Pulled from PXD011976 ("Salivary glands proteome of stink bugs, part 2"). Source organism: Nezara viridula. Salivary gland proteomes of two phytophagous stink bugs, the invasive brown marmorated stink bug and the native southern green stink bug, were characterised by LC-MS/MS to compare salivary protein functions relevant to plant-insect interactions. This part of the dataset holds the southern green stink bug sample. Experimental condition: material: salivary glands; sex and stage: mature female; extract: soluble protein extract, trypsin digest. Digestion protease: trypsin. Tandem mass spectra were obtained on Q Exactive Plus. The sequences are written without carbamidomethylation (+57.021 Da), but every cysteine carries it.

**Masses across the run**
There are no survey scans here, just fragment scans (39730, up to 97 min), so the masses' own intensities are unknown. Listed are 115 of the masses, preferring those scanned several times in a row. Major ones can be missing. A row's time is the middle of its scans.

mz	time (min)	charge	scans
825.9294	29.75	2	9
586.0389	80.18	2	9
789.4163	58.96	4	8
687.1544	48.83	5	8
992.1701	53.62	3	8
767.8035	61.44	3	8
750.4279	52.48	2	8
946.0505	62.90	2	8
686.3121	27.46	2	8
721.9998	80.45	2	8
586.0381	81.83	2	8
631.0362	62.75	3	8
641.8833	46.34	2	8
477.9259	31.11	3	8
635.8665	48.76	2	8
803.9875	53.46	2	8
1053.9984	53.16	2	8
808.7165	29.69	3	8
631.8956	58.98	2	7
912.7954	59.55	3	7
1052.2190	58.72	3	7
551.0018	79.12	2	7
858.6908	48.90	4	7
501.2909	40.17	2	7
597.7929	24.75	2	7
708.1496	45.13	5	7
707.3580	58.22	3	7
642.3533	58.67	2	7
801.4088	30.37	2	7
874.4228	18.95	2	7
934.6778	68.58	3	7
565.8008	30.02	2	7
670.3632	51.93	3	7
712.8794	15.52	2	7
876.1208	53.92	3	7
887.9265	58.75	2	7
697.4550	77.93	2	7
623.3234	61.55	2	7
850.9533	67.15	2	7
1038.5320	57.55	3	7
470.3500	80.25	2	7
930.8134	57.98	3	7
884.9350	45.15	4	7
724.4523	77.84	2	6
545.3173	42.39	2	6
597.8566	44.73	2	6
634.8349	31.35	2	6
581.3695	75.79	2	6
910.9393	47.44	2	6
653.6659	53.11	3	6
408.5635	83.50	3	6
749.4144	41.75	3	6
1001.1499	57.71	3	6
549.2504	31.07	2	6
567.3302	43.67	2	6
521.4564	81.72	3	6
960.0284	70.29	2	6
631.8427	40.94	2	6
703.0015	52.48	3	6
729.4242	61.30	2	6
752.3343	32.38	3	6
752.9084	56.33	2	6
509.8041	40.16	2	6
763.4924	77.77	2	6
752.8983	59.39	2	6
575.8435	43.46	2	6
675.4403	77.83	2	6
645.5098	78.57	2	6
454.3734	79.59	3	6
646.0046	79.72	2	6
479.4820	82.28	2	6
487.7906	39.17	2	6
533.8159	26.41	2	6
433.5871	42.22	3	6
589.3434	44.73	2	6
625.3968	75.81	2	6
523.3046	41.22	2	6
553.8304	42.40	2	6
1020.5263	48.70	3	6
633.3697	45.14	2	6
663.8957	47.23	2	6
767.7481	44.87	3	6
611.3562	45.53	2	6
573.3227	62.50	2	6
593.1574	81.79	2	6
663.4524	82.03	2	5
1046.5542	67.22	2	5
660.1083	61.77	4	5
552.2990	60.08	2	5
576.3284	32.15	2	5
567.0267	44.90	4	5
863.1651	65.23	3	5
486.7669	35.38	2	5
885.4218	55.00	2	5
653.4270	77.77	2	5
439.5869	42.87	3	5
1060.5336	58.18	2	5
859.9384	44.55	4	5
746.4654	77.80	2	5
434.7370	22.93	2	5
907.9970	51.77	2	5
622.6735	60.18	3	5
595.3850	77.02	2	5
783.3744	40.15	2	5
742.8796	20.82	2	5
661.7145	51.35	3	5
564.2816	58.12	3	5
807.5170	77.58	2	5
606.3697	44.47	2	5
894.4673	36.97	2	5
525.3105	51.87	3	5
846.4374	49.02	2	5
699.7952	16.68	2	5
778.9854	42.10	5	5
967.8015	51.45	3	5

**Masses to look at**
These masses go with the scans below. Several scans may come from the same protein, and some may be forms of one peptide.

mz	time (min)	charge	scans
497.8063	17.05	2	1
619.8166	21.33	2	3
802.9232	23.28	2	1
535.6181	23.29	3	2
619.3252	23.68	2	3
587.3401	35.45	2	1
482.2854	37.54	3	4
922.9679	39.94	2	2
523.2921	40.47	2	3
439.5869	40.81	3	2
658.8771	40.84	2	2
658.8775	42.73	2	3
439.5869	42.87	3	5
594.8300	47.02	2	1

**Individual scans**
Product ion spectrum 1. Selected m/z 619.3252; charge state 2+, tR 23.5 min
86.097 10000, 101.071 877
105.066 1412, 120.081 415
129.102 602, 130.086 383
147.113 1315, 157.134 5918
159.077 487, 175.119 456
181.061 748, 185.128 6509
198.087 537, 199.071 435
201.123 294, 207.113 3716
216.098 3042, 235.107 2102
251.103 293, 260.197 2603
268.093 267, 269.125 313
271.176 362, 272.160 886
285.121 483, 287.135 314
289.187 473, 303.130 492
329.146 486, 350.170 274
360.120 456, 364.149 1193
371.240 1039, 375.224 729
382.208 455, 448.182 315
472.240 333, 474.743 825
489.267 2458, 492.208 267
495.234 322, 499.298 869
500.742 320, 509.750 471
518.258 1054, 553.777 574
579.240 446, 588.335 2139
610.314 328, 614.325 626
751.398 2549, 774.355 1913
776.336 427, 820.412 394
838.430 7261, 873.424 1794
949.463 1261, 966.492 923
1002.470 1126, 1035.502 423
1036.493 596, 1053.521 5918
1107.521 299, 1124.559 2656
Rank 1: IASQSYVNDLK
Conf.: very high, 99%
Alternatives: nothing close
From: Neuropeptide (NEZAVI_LOCUS15863, A0A9P0HVU8)
Peak labels:
86.097: imm. L/I
838.430: y7
185.128: b2
157.134: a2
1053.521: y9
216.098: int SQ
1124.559: y10
260.197: y2
751.398: y6
489.267: y4
588.335: y5
147.113: y1
949.463: y8-NH3
518.258: y9-H2O²⁺
966.492: y8
272.160: b3
101.071: imm. Q
474.743: y8-H2O²⁺
375.224: y3
129.102: y1-H2O
1036.493: y9-NH3
553.777: y10-H2O²⁺
198.087: int SQ-H2O
303.130: int SQS
159.077: int AS
329.146: int VND
285.121: int SQS-H2O
382.208: b4-H2O
1035.502: y9-H2O
820.412: y7-H2O
130.086: y1-NH3
472.240: y4-NH3
610.314: precursor-H2O²⁺
287.135: int ASQ
269.125: int ASQ-H2O
1107.521: y10-NH3
251.103: int SY
350.170: int SYV
492.208: int YVND
Probable second peptide in the scan: SFEVCDQPVR, 2+, precursor 618.79. Ions: y1 175.119, b2 235.107, b3 364.149, y3 371.240, y4 499.298, y5 614.325, y6 774.355, y7 873.424, y8 1002.470

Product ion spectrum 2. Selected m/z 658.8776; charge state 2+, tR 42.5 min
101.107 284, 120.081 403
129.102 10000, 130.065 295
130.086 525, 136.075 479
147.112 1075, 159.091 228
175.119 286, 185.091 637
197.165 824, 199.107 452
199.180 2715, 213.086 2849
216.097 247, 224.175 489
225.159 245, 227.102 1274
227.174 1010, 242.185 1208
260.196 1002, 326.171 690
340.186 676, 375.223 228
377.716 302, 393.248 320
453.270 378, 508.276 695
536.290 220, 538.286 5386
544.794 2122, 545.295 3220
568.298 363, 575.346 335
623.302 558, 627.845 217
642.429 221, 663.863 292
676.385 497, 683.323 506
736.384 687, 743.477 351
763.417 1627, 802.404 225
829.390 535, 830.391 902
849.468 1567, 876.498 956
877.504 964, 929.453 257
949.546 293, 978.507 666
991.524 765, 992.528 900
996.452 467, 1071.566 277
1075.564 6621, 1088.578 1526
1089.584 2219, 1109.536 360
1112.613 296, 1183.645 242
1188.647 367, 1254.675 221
Rank 1: KIPELIDDFVK
Conf.: very high, 99%
Alternatives: nothing close
From: Neuropeptide (NEZAVI_LOCUS15863, A0A9P0HVU8)
Peak labels:
129.102: y1-H2O
1075.564: y9
538.286: y9²⁺
849.468: y7
242.185: b2
147.112: y1
508.276: y4
736.384: y6
340.186: int IPE
978.507: y8
623.302: y5
130.086: y1-NH3
683.323: int PELIDD
224.175: b2-H2O
120.081: imm. F
453.270: int IPEL
1188.647: y10
568.298: int PELID
393.248: y3
101.107: a1
1071.566: b9
225.159: b2-NH3
536.290: b9²⁺

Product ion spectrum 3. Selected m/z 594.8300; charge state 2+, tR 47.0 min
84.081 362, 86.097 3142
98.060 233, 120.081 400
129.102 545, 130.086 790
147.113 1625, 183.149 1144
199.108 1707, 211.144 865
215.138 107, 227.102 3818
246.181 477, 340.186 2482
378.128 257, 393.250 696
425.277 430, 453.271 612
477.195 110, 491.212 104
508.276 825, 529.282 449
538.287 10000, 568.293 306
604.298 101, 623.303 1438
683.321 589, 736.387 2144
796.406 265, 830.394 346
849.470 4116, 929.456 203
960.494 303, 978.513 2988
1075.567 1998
Against scan 2, the neutral mass is about 128.10 Da lighter. Recurring here: scan 2's y3, y4, y5, y6, y7, y8, y9 and y9²⁺.
Rank 1: IPELIDDFVK
Conf.: very high, 99%
Alternatives: nothing close
From: Neuropeptide (NEZAVI_LOCUS15863, A0A9P0HVU8)
Peak labels:
538.287: y9²⁺
849.470: y7
227.102: int PE
86.097: imm. L/I
978.513: y8
340.186: b3
736.387: y6
1075.567: y9
199.108: int PE-CO
147.113: y1
623.303: y5
183.149: a2
211.144: b2
508.276: y4
130.086: y1-NH3
393.250: y3
453.271: b4
683.321: int PELIDD
129.102: y1-H2O
246.181: y2
529.282: y9-H2O²⁺
425.277: a4
120.081: imm. F
84.081: imm. K-NH3
568.293: int PELID
796.406: b7
378.128: int DDF
477.195: int DDFV
491.212: int IDDF

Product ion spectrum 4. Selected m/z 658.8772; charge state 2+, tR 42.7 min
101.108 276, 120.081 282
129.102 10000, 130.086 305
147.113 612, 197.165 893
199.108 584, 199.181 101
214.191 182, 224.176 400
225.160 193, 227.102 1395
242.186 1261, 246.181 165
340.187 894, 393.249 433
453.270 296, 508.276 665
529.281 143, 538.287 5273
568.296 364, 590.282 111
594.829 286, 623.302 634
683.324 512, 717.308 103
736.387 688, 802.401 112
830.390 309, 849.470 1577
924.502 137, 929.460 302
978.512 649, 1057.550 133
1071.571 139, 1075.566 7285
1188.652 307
The same precursor as scan 2 and at about the same time. Recurring here: scan 2's y4, y5, y6, y7, y8, y9, y9²⁺ and y10.
Rank 1: KIPELIDDFVK
Conf.: very high, 99%
Alternatives: nothing close
From: Neuropeptide (NEZAVI_LOCUS15863, A0A9P0HVU8)
Peak labels:
129.102: y1-H2O
1075.566: y9
538.287: y9²⁺
849.470: y7
227.102: int PE
242.186: b2
340.187: int IPE
736.387: y6
508.276: y4
978.512: y8
623.302: y5
147.113: y1
199.108: int PE-CO
683.324: int PELIDD
393.249: y3
224.176: b2-H2O
568.296: int PELID
1188.652: y10
130.086: y1-NH3
453.270: int IPEL
594.829: y10²⁺
120.081: imm. F
101.108: a1
225.160: b2-NH3
214.191: a2
246.181: y2
529.281: y9-H2O²⁺
1071.571: b9
924.502: b8
1057.550: y9-H2O

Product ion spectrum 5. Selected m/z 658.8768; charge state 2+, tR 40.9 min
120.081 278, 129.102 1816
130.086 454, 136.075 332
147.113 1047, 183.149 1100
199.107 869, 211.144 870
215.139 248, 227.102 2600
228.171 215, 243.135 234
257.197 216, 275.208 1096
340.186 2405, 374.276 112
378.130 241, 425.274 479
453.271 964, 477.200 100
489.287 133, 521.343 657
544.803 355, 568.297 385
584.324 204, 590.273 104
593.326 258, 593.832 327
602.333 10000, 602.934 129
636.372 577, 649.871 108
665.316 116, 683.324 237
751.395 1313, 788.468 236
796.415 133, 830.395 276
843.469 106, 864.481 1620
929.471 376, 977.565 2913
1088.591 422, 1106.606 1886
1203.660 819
Compared with scan 3, this peptide measures about 128.09 Da heavier. Shared peaks include scan 3's b2, b3, b4, b7 and y1. Shifted by that mass: that scan's y2 to 374.276 (y3 here), y3 to 521.343 (y4 here), y4 to 636.372 (y5 here), y5 to 751.395 (y6 here), y6 to 864.481 (y7 here).
Rank 1: IPELIDDFVKK
Conf.: very high, 99%
Alternatives: nothing close
From: Neuropeptide (NEZAVI_LOCUS15863, A0A9P0HVU8)
Peak labels:
602.333: y10²⁺
977.565: y8
227.102: int PE
340.186: b3
1106.606: y9
129.102: y1-H2O
864.481: y7
751.395: y6
183.149: a2
275.208: y2
147.113: y1
453.271: b4
211.144: b2
199.107: int PE-CO
1203.660: y10
521.343: y4
636.372: y5
425.274: a4
130.086: y1-NH3
1088.591: y9-H2O
568.297: int PELID
544.803: y9-H2O²⁺
593.832: y10-H2O²⁺ iso1
120.081: imm. F
593.326: y10-H2O²⁺
215.139: int EL-CO
378.130: int DDF
683.324: int PELIDD
243.135: int EL
257.197: y2-H2O
228.171: int VK
489.287: y8²⁺
796.415: b7
374.276: y3
649.871: precursor-H2O²⁺
477.200: int DDFV

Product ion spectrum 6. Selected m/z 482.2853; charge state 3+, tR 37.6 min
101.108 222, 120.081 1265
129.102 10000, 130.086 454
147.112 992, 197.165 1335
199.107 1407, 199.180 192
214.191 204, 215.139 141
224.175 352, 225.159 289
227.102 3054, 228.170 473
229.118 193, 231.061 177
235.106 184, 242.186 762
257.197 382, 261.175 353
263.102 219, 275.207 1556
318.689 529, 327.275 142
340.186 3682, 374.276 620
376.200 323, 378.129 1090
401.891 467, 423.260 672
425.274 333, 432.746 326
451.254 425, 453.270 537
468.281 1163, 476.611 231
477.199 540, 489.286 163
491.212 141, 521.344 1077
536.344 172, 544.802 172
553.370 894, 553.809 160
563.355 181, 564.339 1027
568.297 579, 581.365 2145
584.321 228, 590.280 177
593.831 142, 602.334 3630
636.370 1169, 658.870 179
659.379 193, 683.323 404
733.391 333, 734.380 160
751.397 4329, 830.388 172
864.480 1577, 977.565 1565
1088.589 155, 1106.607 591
Compared with scan 2, the neutral mass is about 128.09 Da heavier. Recurring here: scan 2's b2 and y1. Moved by the same mass: scan 2's y3 to 521.344 (y4 here), y4 to 636.370 (y5 here), y5 to 751.397 (y6 here), y6 to 864.480 (y7 here), y7 to 977.565 (y8 here).
Rank 1: KIPELIDDFVKK
Conf.: very high, 99%
Alternatives: nothing close
From: Neuropeptide (NEZAVI_LOCUS15863, A0A9P0HVU8)
Peak labels:
129.102: y1-H2O
751.397: y6
340.186: int IPE
602.334: y10²⁺
227.102: int PE
581.365: b5
864.480: y7
977.565: y8
275.207: y2
199.107: int PE-CO
120.081: imm. F
636.370: y5
468.281: b4
378.129: int DDF
521.344: y4
564.339: b5-NH3
147.112: y1
553.370: a5
242.186: b2
374.276: y3
1106.607: y9
568.297: int PELID
477.199: int DDFV
453.270: int IPEL
318.689: y5²⁺
228.170: int VK
401.891: y10³⁺
130.086: y1-NH3
451.254: b4-NH3
683.323: int PELIDD
257.197: y2-H2O
261.175: y4²⁺
224.175: b2-H2O
733.391: y6-H2O
432.746: y7²⁺
376.200: y6²⁺
225.159: b2-NH3
476.611: precursor-NH3³⁺
101.108: a1
263.102: int DF
214.191: a2
229.118: int ID
235.106: int DF-CO
563.355: b5-H2O
658.870: y11²⁺
231.061: int DD
544.802: y9-H2O²⁺
489.286: y8²⁺
553.809: y9²⁺
1088.589: y9-H2O
491.212: int IDDF

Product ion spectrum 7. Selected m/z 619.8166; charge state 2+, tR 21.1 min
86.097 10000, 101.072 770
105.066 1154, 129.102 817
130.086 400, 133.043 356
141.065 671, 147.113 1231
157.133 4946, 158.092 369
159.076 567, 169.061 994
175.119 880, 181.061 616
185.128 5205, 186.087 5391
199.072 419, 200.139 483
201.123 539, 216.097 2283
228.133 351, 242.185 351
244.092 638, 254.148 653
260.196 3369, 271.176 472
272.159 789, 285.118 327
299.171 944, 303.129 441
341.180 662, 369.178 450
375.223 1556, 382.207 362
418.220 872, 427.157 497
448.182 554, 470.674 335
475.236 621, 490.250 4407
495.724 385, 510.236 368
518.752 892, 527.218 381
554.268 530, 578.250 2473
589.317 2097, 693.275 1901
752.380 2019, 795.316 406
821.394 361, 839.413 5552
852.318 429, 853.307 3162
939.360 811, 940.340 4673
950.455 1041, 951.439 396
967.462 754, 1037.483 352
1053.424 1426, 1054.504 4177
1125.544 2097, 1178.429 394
Compared with scan 1, this peptide measures about 0.98 Da heavier. Recurring here: scan 1's b2, b3, y1, y2 and y3. Moved by the same mass: scan 1's y4 to 490.250, y5 to 589.317, y6 to 752.380, y7 to 839.413, y9 to 1054.504.
Rank 1: IASQSYVN(+0.98)DLK
Conf.: very high, 99%
Alternatives: nothing close
From: Neuropeptide (NEZAVI_LOCUS15863, A0A9P0HVU8)
Peak labels:
86.097: imm. L/I
839.413: y7
185.128: b2
157.133: a2
490.250: y4
1054.504: y9
260.196: y2
216.097: int SQ
589.317: y5
1125.544: y10
752.380: y6
375.223: y3
147.113: y1
518.752: y9-H2O²⁺
129.102: y1-H2O
272.159: b3
101.072: imm. Q
141.065: int AS-H2O
254.148: b3-H2O
475.236: y8-H2O²⁺
159.076: int AS
554.268: y10-H2O²⁺
303.129: int SQS
130.086: y1-NH3
382.207: b4-H2O
1037.483: y9-NH3
242.185: y2-H2O
285.118: int SQS-H2O

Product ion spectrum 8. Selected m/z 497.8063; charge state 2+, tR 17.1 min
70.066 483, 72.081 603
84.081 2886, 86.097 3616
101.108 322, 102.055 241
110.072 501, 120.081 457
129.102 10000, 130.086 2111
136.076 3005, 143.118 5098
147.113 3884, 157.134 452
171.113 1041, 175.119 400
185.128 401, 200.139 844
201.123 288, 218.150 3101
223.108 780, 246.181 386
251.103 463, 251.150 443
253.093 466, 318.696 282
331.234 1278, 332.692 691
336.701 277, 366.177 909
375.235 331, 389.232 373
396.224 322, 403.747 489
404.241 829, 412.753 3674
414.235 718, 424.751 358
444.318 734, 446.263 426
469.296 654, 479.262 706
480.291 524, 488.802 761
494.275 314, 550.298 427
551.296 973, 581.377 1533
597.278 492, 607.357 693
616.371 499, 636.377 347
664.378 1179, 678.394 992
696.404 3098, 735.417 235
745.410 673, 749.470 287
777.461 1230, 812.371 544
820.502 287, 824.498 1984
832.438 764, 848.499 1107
Rank 1: GLKDHLLAK
Conf.: very high, 99%
Alternatives: nothing close
From: Neuropeptide (NEZAVI_LOCUS15863, A0A9P0HVU8)
Peak labels:
129.102: y1-H2O
143.118: a2
147.113: y1
412.753: y7²⁺
86.097: imm. L/I
218.150: y2
696.404: y6
84.081: imm. K-NH3
130.086: y1-NH3
824.498: y7
581.377: y5
331.234: y3
777.461: b7
664.378: b6
848.499: b8
171.113: b2
678.394: y6-H2O
551.296: b5
366.177: int DHL
200.139: y2-H2O
404.241: y7-NH3²⁺
488.802: precursor-H2O²⁺
444.318: y4
414.235: b4
479.262: int DHLL
332.692: b6²⁺
469.296: y8²⁺
110.072: imm. H
403.747: y7-H2O²⁺
253.093: int DH
157.134: int LA-CO
251.150: int HL
185.128: int LA
389.232: b7²⁺
424.751: b8²⁺
101.108: imm. K
396.224: b4-H2O
494.275: int LKDH
201.123: y2-NH3
820.502: a8
749.470: a7

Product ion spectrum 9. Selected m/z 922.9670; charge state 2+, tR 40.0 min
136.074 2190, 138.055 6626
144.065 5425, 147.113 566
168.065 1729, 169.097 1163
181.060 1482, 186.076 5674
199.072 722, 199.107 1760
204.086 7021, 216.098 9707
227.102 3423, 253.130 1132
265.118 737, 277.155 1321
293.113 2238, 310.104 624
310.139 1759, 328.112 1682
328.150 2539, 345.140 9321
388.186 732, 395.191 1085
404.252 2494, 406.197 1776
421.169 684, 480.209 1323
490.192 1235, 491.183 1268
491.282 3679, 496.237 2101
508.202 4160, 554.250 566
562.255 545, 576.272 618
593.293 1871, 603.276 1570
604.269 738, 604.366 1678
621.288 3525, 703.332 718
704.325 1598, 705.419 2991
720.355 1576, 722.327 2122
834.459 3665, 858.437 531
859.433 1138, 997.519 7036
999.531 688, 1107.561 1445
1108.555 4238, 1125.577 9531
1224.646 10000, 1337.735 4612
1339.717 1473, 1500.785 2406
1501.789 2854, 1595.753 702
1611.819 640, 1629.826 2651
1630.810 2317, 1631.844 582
Rank 1: SQEYLVQYETLSGSIK
Conf.: very high, 99%
Alternatives: nothing close
From: Neuropeptide (NEZAVI_LOCUS15863, A0A9P0HVU8)
Peak labels:
1224.646: y11
216.098: b2
1125.577: y10
345.140: b3
997.519: y9
1337.735: y12
1108.555: y10-NH3
508.202: b4
491.282: y5
834.459: y8
621.288: b5
705.419: y7
1501.789: y13 iso1
1629.826: y14
404.252: y4
1500.785: y13
293.113: int EY
136.074: imm. Y
593.293: a5
406.197: int EYL
328.112: b3-NH3
604.366: y6
720.355: b6
603.276: b5-H2O
1107.561: y10-H2O
480.209: a4
277.155: int YL
490.192: b4-H2O
265.118: int EY-CO
388.186: int EYL-H2O
199.072: b2-NH3
703.332: b6-NH3
421.169: int QEY
1611.819: y14-H2O
147.113: y1

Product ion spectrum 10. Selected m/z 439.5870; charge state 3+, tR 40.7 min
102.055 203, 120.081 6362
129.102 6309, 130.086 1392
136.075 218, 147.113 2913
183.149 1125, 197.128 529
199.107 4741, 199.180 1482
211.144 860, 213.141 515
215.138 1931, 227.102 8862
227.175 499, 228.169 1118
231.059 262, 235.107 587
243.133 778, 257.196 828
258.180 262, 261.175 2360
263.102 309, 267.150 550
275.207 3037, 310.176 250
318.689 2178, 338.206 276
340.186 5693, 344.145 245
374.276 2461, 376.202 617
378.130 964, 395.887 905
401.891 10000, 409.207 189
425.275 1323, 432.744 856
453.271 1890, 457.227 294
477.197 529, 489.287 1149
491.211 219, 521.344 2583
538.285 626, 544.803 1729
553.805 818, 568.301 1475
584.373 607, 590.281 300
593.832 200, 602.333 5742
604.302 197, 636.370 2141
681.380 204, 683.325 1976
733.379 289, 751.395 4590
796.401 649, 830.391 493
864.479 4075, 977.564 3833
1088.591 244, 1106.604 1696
Same neutral mass as scan 5, in a different charge state and at about the same time. Shared peaks include scan 5's y4, y5, y6, y7, y8, y8²⁺, y9 and y10²⁺.
Rank 1: IPELIDDFVKK
Conf.: very high, 99%
Alternatives: nothing close
From: Neuropeptide (NEZAVI_LOCUS15863, A0A9P0HVU8)
Peak labels:
401.891: y10³⁺
227.102: int PE
120.081: imm. F
129.102: y1-H2O
602.333: y10²⁺
340.186: b3
199.107: int PE-CO
751.395: y6
864.479: y7
977.564: y8
275.207: y2
147.113: y1
521.344: y4
374.276: y3
261.175: y4²⁺
318.689: y5²⁺
636.370: y5
683.325: int PELIDD
215.138: int EL-CO
453.271: b4
544.803: y9-H2O²⁺
1106.604: y9
199.180: int LI-CO
568.301: int PELID
130.086: y1-NH3
425.275: a4
489.287: y8²⁺
183.149: a2
228.169: int VK
378.130: int DDF
211.144: b2
432.744: y7²⁺
257.196: y2-H2O
553.805: y9²⁺
243.133: int EL
796.401: b7
376.202: y6²⁺
235.107: int DF-CO
477.197: int DDFV
227.175: int LI
263.102: int DF
457.227: int LIDD
231.059: int DD
258.180: y2-NH3
310.176: y5-NH3²⁺
344.145: int IDD
1088.591: y9-H2O
491.211: int IDDF
681.380: b6
102.055: imm. E

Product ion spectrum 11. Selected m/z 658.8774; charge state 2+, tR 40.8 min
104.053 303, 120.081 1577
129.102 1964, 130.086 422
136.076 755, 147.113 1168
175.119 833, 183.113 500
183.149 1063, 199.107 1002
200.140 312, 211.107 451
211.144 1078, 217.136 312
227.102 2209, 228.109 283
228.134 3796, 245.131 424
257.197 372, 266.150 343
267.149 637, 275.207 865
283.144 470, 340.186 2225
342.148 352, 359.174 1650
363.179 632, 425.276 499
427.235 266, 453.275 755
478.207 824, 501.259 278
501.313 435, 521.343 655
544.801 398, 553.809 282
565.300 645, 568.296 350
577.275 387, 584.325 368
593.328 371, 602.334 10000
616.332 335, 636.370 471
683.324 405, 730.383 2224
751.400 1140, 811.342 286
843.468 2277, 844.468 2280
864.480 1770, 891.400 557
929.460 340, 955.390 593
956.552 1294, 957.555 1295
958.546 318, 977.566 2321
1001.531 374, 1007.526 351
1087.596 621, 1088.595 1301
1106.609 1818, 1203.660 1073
Same neutral mass as scan 10, at another charge and at about the same time. The peaks in common include that scan's y4, y5, y6, y7, y8, y9, y9²⁺ and y10²⁺.
Rank 1: IPELIDDFVKK
Conf.: very high, 99%
Alternatives: nothing close
From: Neuropeptide (NEZAVI_LOCUS15863, A0A9P0HVU8)
Peak labels:
602.334: y10²⁺
977.566: y8
340.186: b3
227.102: int PE
129.102: y1-H2O
1106.609: y9
864.480: y7
120.081: imm. F
1088.595: y9-H2O
147.113: y1
751.400: y6
211.144: b2
1203.660: y10
183.149: a2
199.107: int PE-CO
275.207: y2
453.275: b4
521.343: y4
425.276: a4
636.370: y5
130.086: y1-NH3
683.324: int PELIDD
544.801: y9-H2O²⁺
257.197: y2-H2O
593.328: y10-H2O²⁺
568.296: int PELID
553.809: y9²⁺

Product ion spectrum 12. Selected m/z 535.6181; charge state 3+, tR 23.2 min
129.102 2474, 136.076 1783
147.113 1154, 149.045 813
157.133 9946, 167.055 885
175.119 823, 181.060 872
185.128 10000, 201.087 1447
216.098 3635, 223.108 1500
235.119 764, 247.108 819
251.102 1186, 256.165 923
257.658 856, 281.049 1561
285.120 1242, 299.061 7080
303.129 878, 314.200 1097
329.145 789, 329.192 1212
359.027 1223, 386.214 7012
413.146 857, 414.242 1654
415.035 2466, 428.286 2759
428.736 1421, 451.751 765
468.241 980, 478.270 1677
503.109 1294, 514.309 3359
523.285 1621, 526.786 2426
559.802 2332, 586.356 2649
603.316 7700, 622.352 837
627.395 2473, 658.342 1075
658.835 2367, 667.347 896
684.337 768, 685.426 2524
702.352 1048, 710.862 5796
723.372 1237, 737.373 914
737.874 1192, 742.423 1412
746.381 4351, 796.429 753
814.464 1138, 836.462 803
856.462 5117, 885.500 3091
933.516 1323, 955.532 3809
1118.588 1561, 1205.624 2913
Relative to scan 1, this peptide measures about 367.20 Da heavier. Shared peaks include scan 1's b2. Moved by the same mass: that scan's y1 to 514.309 (y5 here), y2 to 627.395 (y6 here), y3 to 742.423 (y7 here), y4 to 856.462 (y8 here), y5 to 955.532 (y9 here).
Rank 1: IASQSYVNDLKGPGR
Conf.: very high, 99%
Alternatives: nothing close
From: Neuropeptide (NEZAVI_LOCUS15863, A0A9P0HVU8)
Peak labels:
185.128: b2
157.133: a2
603.316: y11²⁺
386.214: y4
710.862: y13²⁺
856.462: y8
746.381: y14²⁺
955.532: y9
216.098: int SQ
514.309: y5
1205.624: y11
627.395: y6
658.835: y12-NH3²⁺
559.802: y10²⁺
136.076: imm. Y
478.270: y9²⁺
1118.588: y10
223.108: int SY-CO
428.736: y8²⁺
742.423: y7
285.120: int SQS-H2O
329.192: y3
737.874: y14-NH3²⁺
251.102: int SY
314.200: y6²⁺
658.342: y12-H2O²⁺
702.352: y13-NH3²⁺
737.373: y14-H2O²⁺
667.347: y12²⁺
303.129: int SQS
257.658: y5²⁺
175.119: y1
329.145: int VND

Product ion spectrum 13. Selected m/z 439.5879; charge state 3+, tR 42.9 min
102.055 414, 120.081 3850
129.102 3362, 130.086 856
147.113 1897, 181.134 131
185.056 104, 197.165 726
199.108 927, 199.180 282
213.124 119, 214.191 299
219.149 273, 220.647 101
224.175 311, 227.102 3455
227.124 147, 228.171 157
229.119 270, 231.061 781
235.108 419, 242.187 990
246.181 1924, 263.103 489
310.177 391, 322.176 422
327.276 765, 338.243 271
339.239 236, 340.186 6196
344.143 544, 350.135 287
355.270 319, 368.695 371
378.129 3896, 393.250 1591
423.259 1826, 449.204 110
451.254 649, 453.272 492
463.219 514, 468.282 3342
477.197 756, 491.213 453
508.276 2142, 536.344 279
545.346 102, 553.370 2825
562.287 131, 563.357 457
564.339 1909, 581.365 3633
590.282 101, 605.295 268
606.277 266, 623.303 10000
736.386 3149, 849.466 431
Same neutral mass as scan 2, at another charge and at about the same time. Shared peaks include scan 2's b2, y1, y3, y4, y5, y6 and y7.
Rank 1: KIPELIDDFVK
Conf.: very high, 99%
Alternatives: nothing close
From: Neuropeptide (NEZAVI_LOCUS15863, A0A9P0HVU8)
Peak labels:
623.303: y5
340.186: int IPE
378.129: int DDF
120.081: imm. F
581.365: b5
227.102: int PE
129.102: y1-H2O
468.282: b4
736.386: y6
553.370: a5
508.276: y4
246.181: y2
564.339: b5-NH3
147.113: y1
393.250: y3
242.187: b2
199.108: int PE-CO
130.086: y1-NH3
231.061: int DD
477.197: int DDFV
451.254: b4-NH3
344.143: int IDD
453.272: int IPEL
263.103: int DF
563.357: b5-H2O
491.213: int IDDF
849.466: y7
322.176: int IPE-H2O
235.108: int DF-CO
102.055: imm. E
368.695: y6²⁺
224.175: b2-H2O
214.191: a2
229.119: int ID
605.295: y5-H2O
606.277: y5-NH3
339.239: b3
228.171: y2-H2O

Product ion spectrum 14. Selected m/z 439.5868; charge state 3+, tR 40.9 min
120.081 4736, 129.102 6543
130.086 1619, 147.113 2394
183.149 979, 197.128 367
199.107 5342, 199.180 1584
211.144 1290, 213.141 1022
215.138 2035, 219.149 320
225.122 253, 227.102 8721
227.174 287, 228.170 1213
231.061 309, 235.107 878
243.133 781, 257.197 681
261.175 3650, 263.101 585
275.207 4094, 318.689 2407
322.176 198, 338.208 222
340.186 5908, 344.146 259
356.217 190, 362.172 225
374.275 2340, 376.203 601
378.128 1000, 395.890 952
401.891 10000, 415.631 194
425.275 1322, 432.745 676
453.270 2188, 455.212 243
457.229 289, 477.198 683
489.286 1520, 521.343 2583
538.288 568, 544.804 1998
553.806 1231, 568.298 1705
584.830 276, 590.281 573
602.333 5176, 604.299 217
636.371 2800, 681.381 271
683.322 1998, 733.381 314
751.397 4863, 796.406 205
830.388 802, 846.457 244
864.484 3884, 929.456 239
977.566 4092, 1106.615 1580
The same neutral mass as scan 5, at another charge and at about the same time. The peaks in common include scan 5's y4, y5, y6, y7, y8, y8²⁺, y9 and y10²⁺.
Rank 1: IPELIDDFVKK
Conf.: very high, 99%
Alternatives: nothing close
From: Neuropeptide (NEZAVI_LOCUS15863, A0A9P0HVU8)
Peak labels:
401.891: y10³⁺
227.102: int PE
129.102: y1-H2O
340.186: b3
199.107: int PE-CO
602.333: y10²⁺
751.397: y6
120.081: imm. F
275.207: y2
977.566: y8
864.484: y7
261.175: y4²⁺
636.371: y5
521.343: y4
318.689: y5²⁺
147.113: y1
374.275: y3
453.270: b4
215.138: int EL-CO
544.804: y9-H2O²⁺
683.322: int PELIDD
568.298: int PELID
130.086: y1-NH3
199.180: int LI-CO
1106.615: y9
489.286: y8²⁺
425.275: a4
211.144: b2
553.806: y9²⁺
228.170: int VK
378.128: int DDF
183.149: a2
235.107: int DF-CO
243.133: int EL
477.198: int DDFV
257.197: y2-H2O
432.745: y7²⁺
376.203: y6²⁺
263.101: int DF
733.381: y6-H2O
231.061: int DD
457.229: int LIDD
227.174: int LI
681.381: b6
344.146: int IDD
225.122: int EL-H2O
362.172: int DFV
338.208: int ELI-H2O
796.406: b7
322.176: b3-H2O
356.217: int ELI

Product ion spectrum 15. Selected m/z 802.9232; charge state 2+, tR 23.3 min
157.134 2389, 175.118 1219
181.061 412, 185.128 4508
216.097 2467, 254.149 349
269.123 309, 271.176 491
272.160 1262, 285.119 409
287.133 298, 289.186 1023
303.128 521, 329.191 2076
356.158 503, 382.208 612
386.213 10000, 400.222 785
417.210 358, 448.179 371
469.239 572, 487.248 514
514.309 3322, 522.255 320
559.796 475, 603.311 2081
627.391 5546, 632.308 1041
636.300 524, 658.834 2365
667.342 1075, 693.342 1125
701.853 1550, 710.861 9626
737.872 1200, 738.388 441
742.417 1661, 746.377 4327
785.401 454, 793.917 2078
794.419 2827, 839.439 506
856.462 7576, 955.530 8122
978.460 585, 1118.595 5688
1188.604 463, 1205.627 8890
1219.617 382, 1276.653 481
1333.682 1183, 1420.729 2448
Same neutral mass as scan 12, in a different charge state and at about the same time. The peaks in common include scan 12's y9, y10, y10²⁺, y11, y11²⁺, y12²⁺, y13²⁺ and y14²⁺.
Rank 1: IASQSYVNDLKGPGR
Conf.: very high, 99%
Alternatives: nothing close
From: Neuropeptide (NEZAVI_LOCUS15863, A0A9P0HVU8)
Peak labels:
386.213: y4
710.861: y13²⁺
1205.627: y11
955.530: y9
856.462: y8
1118.595: y10
627.391: y6
185.128: b2
746.377: y14²⁺
514.309: y5
794.419: precursor-NH3²⁺
216.097: int SQ
1420.729: y13
157.134: a2
658.834: y12-NH3²⁺
603.311: y11²⁺
793.917: precursor-H2O²⁺
329.191: y3
742.417: y7
701.853: y13-H2O²⁺
272.160: b3
175.118: y1
737.872: y14-NH3²⁺
1333.682: y12
667.342: y12²⁺
632.308: b6-H2O
400.222: b4
382.208: b4-H2O
978.460: b9
469.239: b5-H2O
303.128: int SQS
487.248: b5
839.439: y8-NH3
1276.653: b12
559.796: y10²⁺
1188.604: y11-NH3
285.119: int SQS-H2O
1219.617: b11
254.149: b3-H2O
269.123: int ASQ-H2O
287.133: int ASQ

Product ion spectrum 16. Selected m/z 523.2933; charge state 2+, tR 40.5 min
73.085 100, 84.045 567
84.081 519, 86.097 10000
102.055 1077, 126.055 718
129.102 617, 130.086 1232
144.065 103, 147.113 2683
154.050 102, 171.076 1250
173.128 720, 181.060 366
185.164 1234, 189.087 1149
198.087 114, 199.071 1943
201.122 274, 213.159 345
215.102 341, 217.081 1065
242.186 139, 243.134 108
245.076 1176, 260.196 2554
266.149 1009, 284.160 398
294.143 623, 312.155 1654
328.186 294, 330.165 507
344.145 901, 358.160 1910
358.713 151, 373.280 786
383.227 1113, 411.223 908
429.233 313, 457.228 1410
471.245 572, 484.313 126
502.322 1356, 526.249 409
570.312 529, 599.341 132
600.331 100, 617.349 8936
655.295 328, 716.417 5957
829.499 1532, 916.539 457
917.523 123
Rank 1: ESLVDEIIK
Conf.: very high, 99%
Alternatives: nothing close
From: Neuropeptide (NEZAVI_LOCUS15863, A0A9P0HVU8)
Peak labels:
86.097: imm. L/I
617.349: y5
716.417: y6
147.113: y1
260.196: y2
199.071: b2-H2O
358.160: int DEI
312.155: b3-H2O
829.499: y7
457.228: int LVDE
502.322: y4
185.164: int LV-CO
130.086: y1-NH3
245.076: int DE
189.087: a2
102.055: a1
217.081: b2
411.223: b4-H2O
344.145: int VDE
373.280: y3
173.128: int SL-CO
129.102: y1-H2O
471.245: int DEII
84.045: imm. E-H2O
84.081: imm. K-NH3
330.165: b3
916.539: y8
526.249: b5-H2O
213.159: int LV
215.102: int VD
655.295: b6-H2O
429.233: b4
328.186: int LVD
201.122: int SL
358.713: y6²⁺
242.186: y2-H2O
599.341: y5-H2O
484.313: y4-H2O
243.134: int EI

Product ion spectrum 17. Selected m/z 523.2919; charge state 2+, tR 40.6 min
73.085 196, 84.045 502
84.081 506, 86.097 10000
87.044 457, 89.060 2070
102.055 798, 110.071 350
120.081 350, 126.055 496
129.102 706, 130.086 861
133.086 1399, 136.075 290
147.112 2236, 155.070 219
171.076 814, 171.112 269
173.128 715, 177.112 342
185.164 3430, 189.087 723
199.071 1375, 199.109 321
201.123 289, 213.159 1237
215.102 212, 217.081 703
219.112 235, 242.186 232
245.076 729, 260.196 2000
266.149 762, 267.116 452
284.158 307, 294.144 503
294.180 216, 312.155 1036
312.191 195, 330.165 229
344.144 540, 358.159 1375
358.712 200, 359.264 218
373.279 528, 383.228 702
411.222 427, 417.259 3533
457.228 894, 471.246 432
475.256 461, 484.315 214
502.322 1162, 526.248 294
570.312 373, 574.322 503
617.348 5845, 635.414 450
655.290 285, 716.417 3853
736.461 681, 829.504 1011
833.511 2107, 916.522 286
Same precursor as scan 16 and at about the same time. Shared peaks include scan 16's y1, y2, y3, y4, y5, y6, y6²⁺ and y7.
Rank 1: ESLVDEIIK
Conf.: very high, 99%
Alternatives: nothing close
From: Neuropeptide (NEZAVI_LOCUS15863, A0A9P0HVU8)
Peak labels:
86.097: imm. L/I
617.348: y5
716.417: y6
185.164: int LV-CO
147.112: y1
260.196: y2
199.071: b2-H2O
358.159: int DEI
213.159: int LV
502.322: y4
312.155: b3-H2O
829.504: y7
457.228: int LVDE
130.086: y1-NH3
102.055: a1
245.076: int DE
189.087: a2
173.128: int SL-CO
129.102: y1-H2O
217.081: b2
344.144: int VDE
373.279: y3
84.081: imm. K-NH3
84.045: imm. E-H2O
471.246: int DEII
411.222: b4-H2O
526.248: b5-H2O
201.123: int SL
655.290: b6-H2O
242.186: y2-H2O
330.165: b3
484.315: y4-H2O
215.102: int VD
358.712: y6²⁺

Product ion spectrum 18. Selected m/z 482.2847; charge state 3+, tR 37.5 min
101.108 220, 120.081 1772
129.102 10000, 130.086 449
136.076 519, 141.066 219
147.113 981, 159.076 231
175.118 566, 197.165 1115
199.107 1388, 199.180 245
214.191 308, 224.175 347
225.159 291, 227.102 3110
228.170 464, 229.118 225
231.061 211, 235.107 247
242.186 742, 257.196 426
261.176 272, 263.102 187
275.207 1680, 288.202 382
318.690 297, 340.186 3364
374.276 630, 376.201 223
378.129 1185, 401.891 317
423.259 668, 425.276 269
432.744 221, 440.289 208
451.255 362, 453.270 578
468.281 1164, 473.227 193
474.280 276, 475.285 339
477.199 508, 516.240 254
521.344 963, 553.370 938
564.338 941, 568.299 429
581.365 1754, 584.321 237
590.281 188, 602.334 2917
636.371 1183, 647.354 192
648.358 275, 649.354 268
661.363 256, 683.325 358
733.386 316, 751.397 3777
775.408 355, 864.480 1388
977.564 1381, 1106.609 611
The same precursor as scan 6 and at about the same time. Shared peaks include scan 6's y6, y6²⁺, y7, y7²⁺, y8, y9, y10²⁺ and y10³⁺.
Rank 1: KIPELIDDFVKK
Conf.: very high, 99%
Alternatives: nothing close
From: Neuropeptide (NEZAVI_LOCUS15863, A0A9P0HVU8)
Peak labels:
129.102: y1-H2O
751.397: y6
340.186: int IPE
227.102: int PE
602.334: y10²⁺
120.081: imm. F
581.365: b5
275.207: y2
199.107: int PE-CO
864.480: y7
977.564: y8
378.129: int DDF
636.371: y5
468.281: b4
147.113: y1
521.344: y4
564.338: b5-NH3
553.370: a5
242.186: b2
374.276: y3
1106.609: y9
453.270: int IPEL
477.199: int DDFV
228.170: int VK
130.086: y1-NH3
568.299: int PELID
257.196: y2-H2O
451.255: b4-NH3
683.325: int PELIDD
224.175: b2-H2O
401.891: y10³⁺
733.386: y6-H2O
214.191: a2
318.690: y5²⁺
225.159: b2-NH3
261.176: y4²⁺
235.107: int DF-CO
229.118: int ID
376.201: y6²⁺
432.744: y7²⁺
101.108: a1
231.061: int DD
440.289: a4
263.102: int DF

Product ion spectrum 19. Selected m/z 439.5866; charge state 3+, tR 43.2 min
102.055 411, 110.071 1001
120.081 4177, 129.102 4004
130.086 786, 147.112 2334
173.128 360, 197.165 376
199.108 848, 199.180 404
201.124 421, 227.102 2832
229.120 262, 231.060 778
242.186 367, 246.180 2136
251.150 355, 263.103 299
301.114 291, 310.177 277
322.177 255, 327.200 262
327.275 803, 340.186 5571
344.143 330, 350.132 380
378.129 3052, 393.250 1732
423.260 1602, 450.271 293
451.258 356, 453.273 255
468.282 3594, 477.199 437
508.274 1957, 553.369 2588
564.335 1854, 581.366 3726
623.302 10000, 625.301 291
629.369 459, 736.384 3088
The same neutral mass as scan 4, at another charge. Shared peaks include scan 4's b2, y1, y2, y3, y4, y5 and y6.
Rank 1: KIPELIDDFVK
Conf.: very high, 99%
Alternatives: nothing close
From: Neuropeptide (NEZAVI_LOCUS15863, A0A9P0HVU8)
Peak labels:
623.302: y5
340.186: int IPE
120.081: imm. F
129.102: y1-H2O
581.366: b5
468.282: b4
736.384: y6
378.129: int DDF
227.102: int PE
553.369: a5
147.112: y1
246.180: y2
508.274: y4
564.335: b5-NH3
393.250: y3
199.108: int PE-CO
130.086: y1-NH3
231.060: int DD
477.199: int DDFV
201.124: int ID-CO
102.055: imm. E
242.186: b2
451.258: b4-NH3
344.143: int IDD
263.103: int DF
450.271: b4-H2O
229.120: int ID
453.273: int IPEL
322.177: int IPE-H2O

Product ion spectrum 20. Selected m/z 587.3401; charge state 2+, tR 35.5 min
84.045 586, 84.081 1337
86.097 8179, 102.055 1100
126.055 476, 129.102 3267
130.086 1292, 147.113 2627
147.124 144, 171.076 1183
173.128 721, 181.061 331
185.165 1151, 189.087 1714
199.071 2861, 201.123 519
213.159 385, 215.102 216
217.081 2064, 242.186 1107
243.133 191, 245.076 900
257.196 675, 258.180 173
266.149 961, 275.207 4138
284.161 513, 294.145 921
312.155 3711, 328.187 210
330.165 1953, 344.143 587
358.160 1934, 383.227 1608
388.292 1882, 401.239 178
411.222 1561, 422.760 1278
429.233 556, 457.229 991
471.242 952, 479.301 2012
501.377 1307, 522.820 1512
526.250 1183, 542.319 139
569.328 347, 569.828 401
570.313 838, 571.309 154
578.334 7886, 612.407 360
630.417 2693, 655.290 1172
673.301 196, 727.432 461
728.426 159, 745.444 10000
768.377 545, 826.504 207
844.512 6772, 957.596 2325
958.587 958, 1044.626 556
Against scan 16, the neutral mass is about 128.09 Da heavier. The peaks in common include that scan's b2, b3, b4 and y1. Moved by the same mass: that scan's y2 to 388.292 (y3 here), y3 to 501.377 (y4 here), y4 to 630.417 (y5 here), y5 to 745.444 (y6 here), y6 to 844.512 (y7 here).
Rank 1: ESLVDEIIKK
Conf.: very high, 99%
Alternatives: nothing close
From: Neuropeptide (NEZAVI_LOCUS15863, A0A9P0HVU8)
Peak labels:
745.444: y6
86.097: imm. L/I
578.334: precursor-H2O²⁺
844.512: y7
275.207: y2
312.155: b3-H2O
129.102: y1-H2O
199.071: b2-H2O
630.417: y5
147.113: y1
957.596: y8
217.081: b2
479.301: y8²⁺
330.165: b3
358.160: int DEI
388.292: y3
189.087: a2
411.222: b4-H2O
522.820: y9²⁺
84.081: imm. K-NH3
501.377: y4
130.086: y1-NH3
422.760: y7²⁺
526.250: b5-H2O
655.290: b6-H2O
185.165: int LV-CO
242.186: int IK
102.055: a1
457.229: int LVDE
471.242: int DEII
245.076: int DE
173.128: int SL-CO
257.196: y2-H2O
344.143: int VDE
84.045: imm. E-H2O
429.233: b4
1044.626: y9
768.377: b7-H2O
201.123: int SL
727.432: y6-H2O
213.159: int LV
612.407: y5-H2O
215.102: int VD
328.187: int LVD
826.504: y7-H2O
673.301: b6
243.133: int EI
401.239: a4
258.180: y2-NH3

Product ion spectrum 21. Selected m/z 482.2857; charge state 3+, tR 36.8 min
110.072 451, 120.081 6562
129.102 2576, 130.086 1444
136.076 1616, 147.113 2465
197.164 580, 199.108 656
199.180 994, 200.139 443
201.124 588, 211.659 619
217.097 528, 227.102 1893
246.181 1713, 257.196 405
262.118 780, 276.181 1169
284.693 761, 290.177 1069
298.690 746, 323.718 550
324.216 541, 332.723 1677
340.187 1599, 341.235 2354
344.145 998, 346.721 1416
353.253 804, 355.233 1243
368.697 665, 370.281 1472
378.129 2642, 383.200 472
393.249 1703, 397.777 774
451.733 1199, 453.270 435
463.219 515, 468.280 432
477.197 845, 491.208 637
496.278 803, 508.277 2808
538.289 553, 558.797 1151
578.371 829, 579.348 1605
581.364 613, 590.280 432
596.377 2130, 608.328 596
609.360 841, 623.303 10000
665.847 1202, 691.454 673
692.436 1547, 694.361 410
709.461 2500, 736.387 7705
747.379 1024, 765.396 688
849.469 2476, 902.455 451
Relative to scan 13, the neutral mass is about 128.09 Da heavier. Shared peaks include that scan's y1, y2, y3, y4, y5, y6, y6²⁺ and y7. Shifted by that mass: scan 13's b2 to 370.281 (b3 here), b4 to 596.377 (b5 here), b5 to 709.461 (b6 here).
Rank 1: KKIPELIDDFVK
Conf.: very high, 99%
Alternatives: nothing close
From: Neuropeptide (NEZAVI_LOCUS15863, A0A9P0HVU8)
Peak labels:
623.303: y5
736.387: y6
120.081: imm. F
508.277: y4
378.129: int DDF
129.102: b2²⁺
709.461: b6
849.469: y7
147.113: y1
596.377: b5
227.102: int PE
246.181: y2
393.249: y3
579.348: b5-NH3
340.187: int IPE
692.436: b6-NH3
370.281: b3
130.086: y1-NH3
346.721: b6-NH3²⁺
355.233: b6²⁺
290.177: b5-NH3²⁺
344.145: int IDD
477.197: int DDFV
578.371: b5-H2O
353.253: b3-NH3
298.690: b5²⁺
691.454: b6-H2O
368.697: y6²⁺
199.108: int PE-CO
538.289: y9²⁺
453.270: int IPEL
468.280: int KIPE
257.196: b2

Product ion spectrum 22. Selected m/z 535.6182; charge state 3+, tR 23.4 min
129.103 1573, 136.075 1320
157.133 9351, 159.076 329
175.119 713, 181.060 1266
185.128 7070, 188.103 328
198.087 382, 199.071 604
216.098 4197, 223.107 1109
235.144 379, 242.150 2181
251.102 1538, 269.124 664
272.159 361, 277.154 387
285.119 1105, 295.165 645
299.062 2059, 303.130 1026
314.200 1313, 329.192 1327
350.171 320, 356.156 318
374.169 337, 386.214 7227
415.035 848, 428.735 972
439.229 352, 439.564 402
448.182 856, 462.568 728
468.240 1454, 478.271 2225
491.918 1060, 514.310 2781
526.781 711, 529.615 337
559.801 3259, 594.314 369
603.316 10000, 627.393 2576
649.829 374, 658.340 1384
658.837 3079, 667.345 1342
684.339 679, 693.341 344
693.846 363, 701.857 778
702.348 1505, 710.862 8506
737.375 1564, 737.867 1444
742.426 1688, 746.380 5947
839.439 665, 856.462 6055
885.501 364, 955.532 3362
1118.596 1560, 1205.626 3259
Same precursor as scan 12 and at about the same time. Recurring here: that scan's y9²⁺, y10, y10²⁺, y11, y11²⁺, y12²⁺, y13²⁺ and y14²⁺.
Rank 1: IASQSYVNDLKGPGR
Conf.: very high, 99%
Alternatives: nothing close
From: Neuropeptide (NEZAVI_LOCUS15863, A0A9P0HVU8)
Peak labels:
603.316: y11²⁺
157.133: a2
710.862: y13²⁺
386.214: y4
185.128: b2
856.462: y8
746.380: y14²⁺
216.098: int SQ
955.532: y9
559.801: y10²⁺
1205.626: y11
658.837: y12-NH3²⁺
514.310: y5
627.393: y6
478.271: y9²⁺
742.426: y7
737.375: y14-H2O²⁺
1118.596: y10
251.102: int SY
702.348: y13-NH3²⁺
737.867: y14-NH3²⁺
658.340: y12-H2O²⁺
667.345: y12²⁺
329.192: y3
136.075: imm. Y
314.200: y6²⁺
223.107: int SY-CO
285.119: int SQS-H2O
303.130: int SQS
428.735: y8²⁺
701.857: y13-H2O²⁺
175.119: y1
839.439: y8-NH3
198.087: int SQ-H2O
594.314: y11-H2O²⁺
272.159: b3
374.169: int ASQS
529.615: precursor-H2O³⁺
159.076: int AS
188.103: int SQ-CO
350.171: int SYV

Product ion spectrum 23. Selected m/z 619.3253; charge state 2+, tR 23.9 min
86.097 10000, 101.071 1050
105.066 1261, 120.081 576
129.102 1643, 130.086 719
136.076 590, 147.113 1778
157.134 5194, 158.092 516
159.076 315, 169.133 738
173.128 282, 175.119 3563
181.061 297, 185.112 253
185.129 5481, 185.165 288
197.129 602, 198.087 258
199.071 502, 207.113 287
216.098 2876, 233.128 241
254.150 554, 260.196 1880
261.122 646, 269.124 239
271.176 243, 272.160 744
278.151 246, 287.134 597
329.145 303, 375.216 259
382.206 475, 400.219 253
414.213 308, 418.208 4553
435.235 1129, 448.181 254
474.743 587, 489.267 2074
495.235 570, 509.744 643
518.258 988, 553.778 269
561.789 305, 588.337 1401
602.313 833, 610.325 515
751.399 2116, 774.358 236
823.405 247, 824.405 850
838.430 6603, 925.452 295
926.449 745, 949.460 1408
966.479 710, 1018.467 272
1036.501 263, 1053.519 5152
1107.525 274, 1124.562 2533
Same precursor as scan 1 and at about the same time. Shared peaks include that scan's y1, y2, y4, y5, y6, y7, y9 and y10.
Rank 1: IASQSYVNDLK
Conf.: very high, 99%
Alternatives: nothing close
From: Neuropeptide (NEZAVI_LOCUS15863, A0A9P0HVU8)
Peak labels:
86.097: imm. L/I
838.430: y7
185.129: b2
157.134: a2
1053.519: y9
216.098: int SQ
1124.562: y10
751.399: y6
489.267: y4
260.196: y2
147.113: y1
129.102: y1-H2O
949.460: y8-NH3
588.337: y5
101.071: imm. Q
518.258: y9-H2O²⁺
272.160: b3
130.086: y1-NH3
287.134: int ASQ
136.076: imm. Y
474.743: y8-H2O²⁺
254.150: b3-H2O
610.325: precursor-H2O²⁺
382.206: b4-H2O
159.076: int AS
329.145: int VND
1107.525: y10-NH3
553.778: y10-H2O²⁺
1036.501: y9-NH3
198.087: int SQ-H2O
400.219: b4
269.124: int ASQ-H2O

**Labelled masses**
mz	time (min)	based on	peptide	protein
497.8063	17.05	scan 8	GLKDHLLAK	Neuropeptide (A0A9P0HVU8)
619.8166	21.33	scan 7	IASQSYVN(+0.98)DLK	Neuropeptide (A0A9P0HVU8)
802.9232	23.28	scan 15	IASQSYVNDLKGPGR	Neuropeptide (A0A9P0HVU8)
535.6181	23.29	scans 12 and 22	IASQSYVNDLKGPGR	Neuropeptide (A0A9P0HVU8)
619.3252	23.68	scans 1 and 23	IASQSYVNDLK	Neuropeptide (A0A9P0HVU8)
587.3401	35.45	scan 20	ESLVDEIIKK	Neuropeptide (A0A9P0HVU8)
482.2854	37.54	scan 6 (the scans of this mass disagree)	KIPELIDDFVKK	Neuropeptide (A0A9P0HVU8)
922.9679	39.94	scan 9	SQEYLVQYETLSGSIK	Neuropeptide (A0A9P0HVU8)
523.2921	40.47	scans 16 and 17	ESLVDEIIK	Neuropeptide (A0A9P0HVU8)
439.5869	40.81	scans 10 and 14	IPELIDDFVKK	Neuropeptide (A0A9P0HVU8)
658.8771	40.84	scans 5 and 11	IPELIDDFVKK	Neuropeptide (A0A9P0HVU8)
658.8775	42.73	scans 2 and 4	KIPELIDDFVK	Neuropeptide (A0A9P0HVU8)
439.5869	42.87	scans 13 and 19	KIPELIDDFVK	Neuropeptide (A0A9P0HVU8)
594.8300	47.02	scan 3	IPELIDDFVK	Neuropeptide (A0A9P0HVU8)

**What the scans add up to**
- Scans 1, 2, 3, 4, 5, 6, 7, 8, 9, 10, 11, 12, 13, 14, 15, 16, 17, 18, 19, 20, 21, 22 and 23: 11 peptides of Neuropeptide (NEZAVI_LOCUS15863, A0A9P0HVU8). These scans cover residues 116-162 and 170-184 of its 310 residues.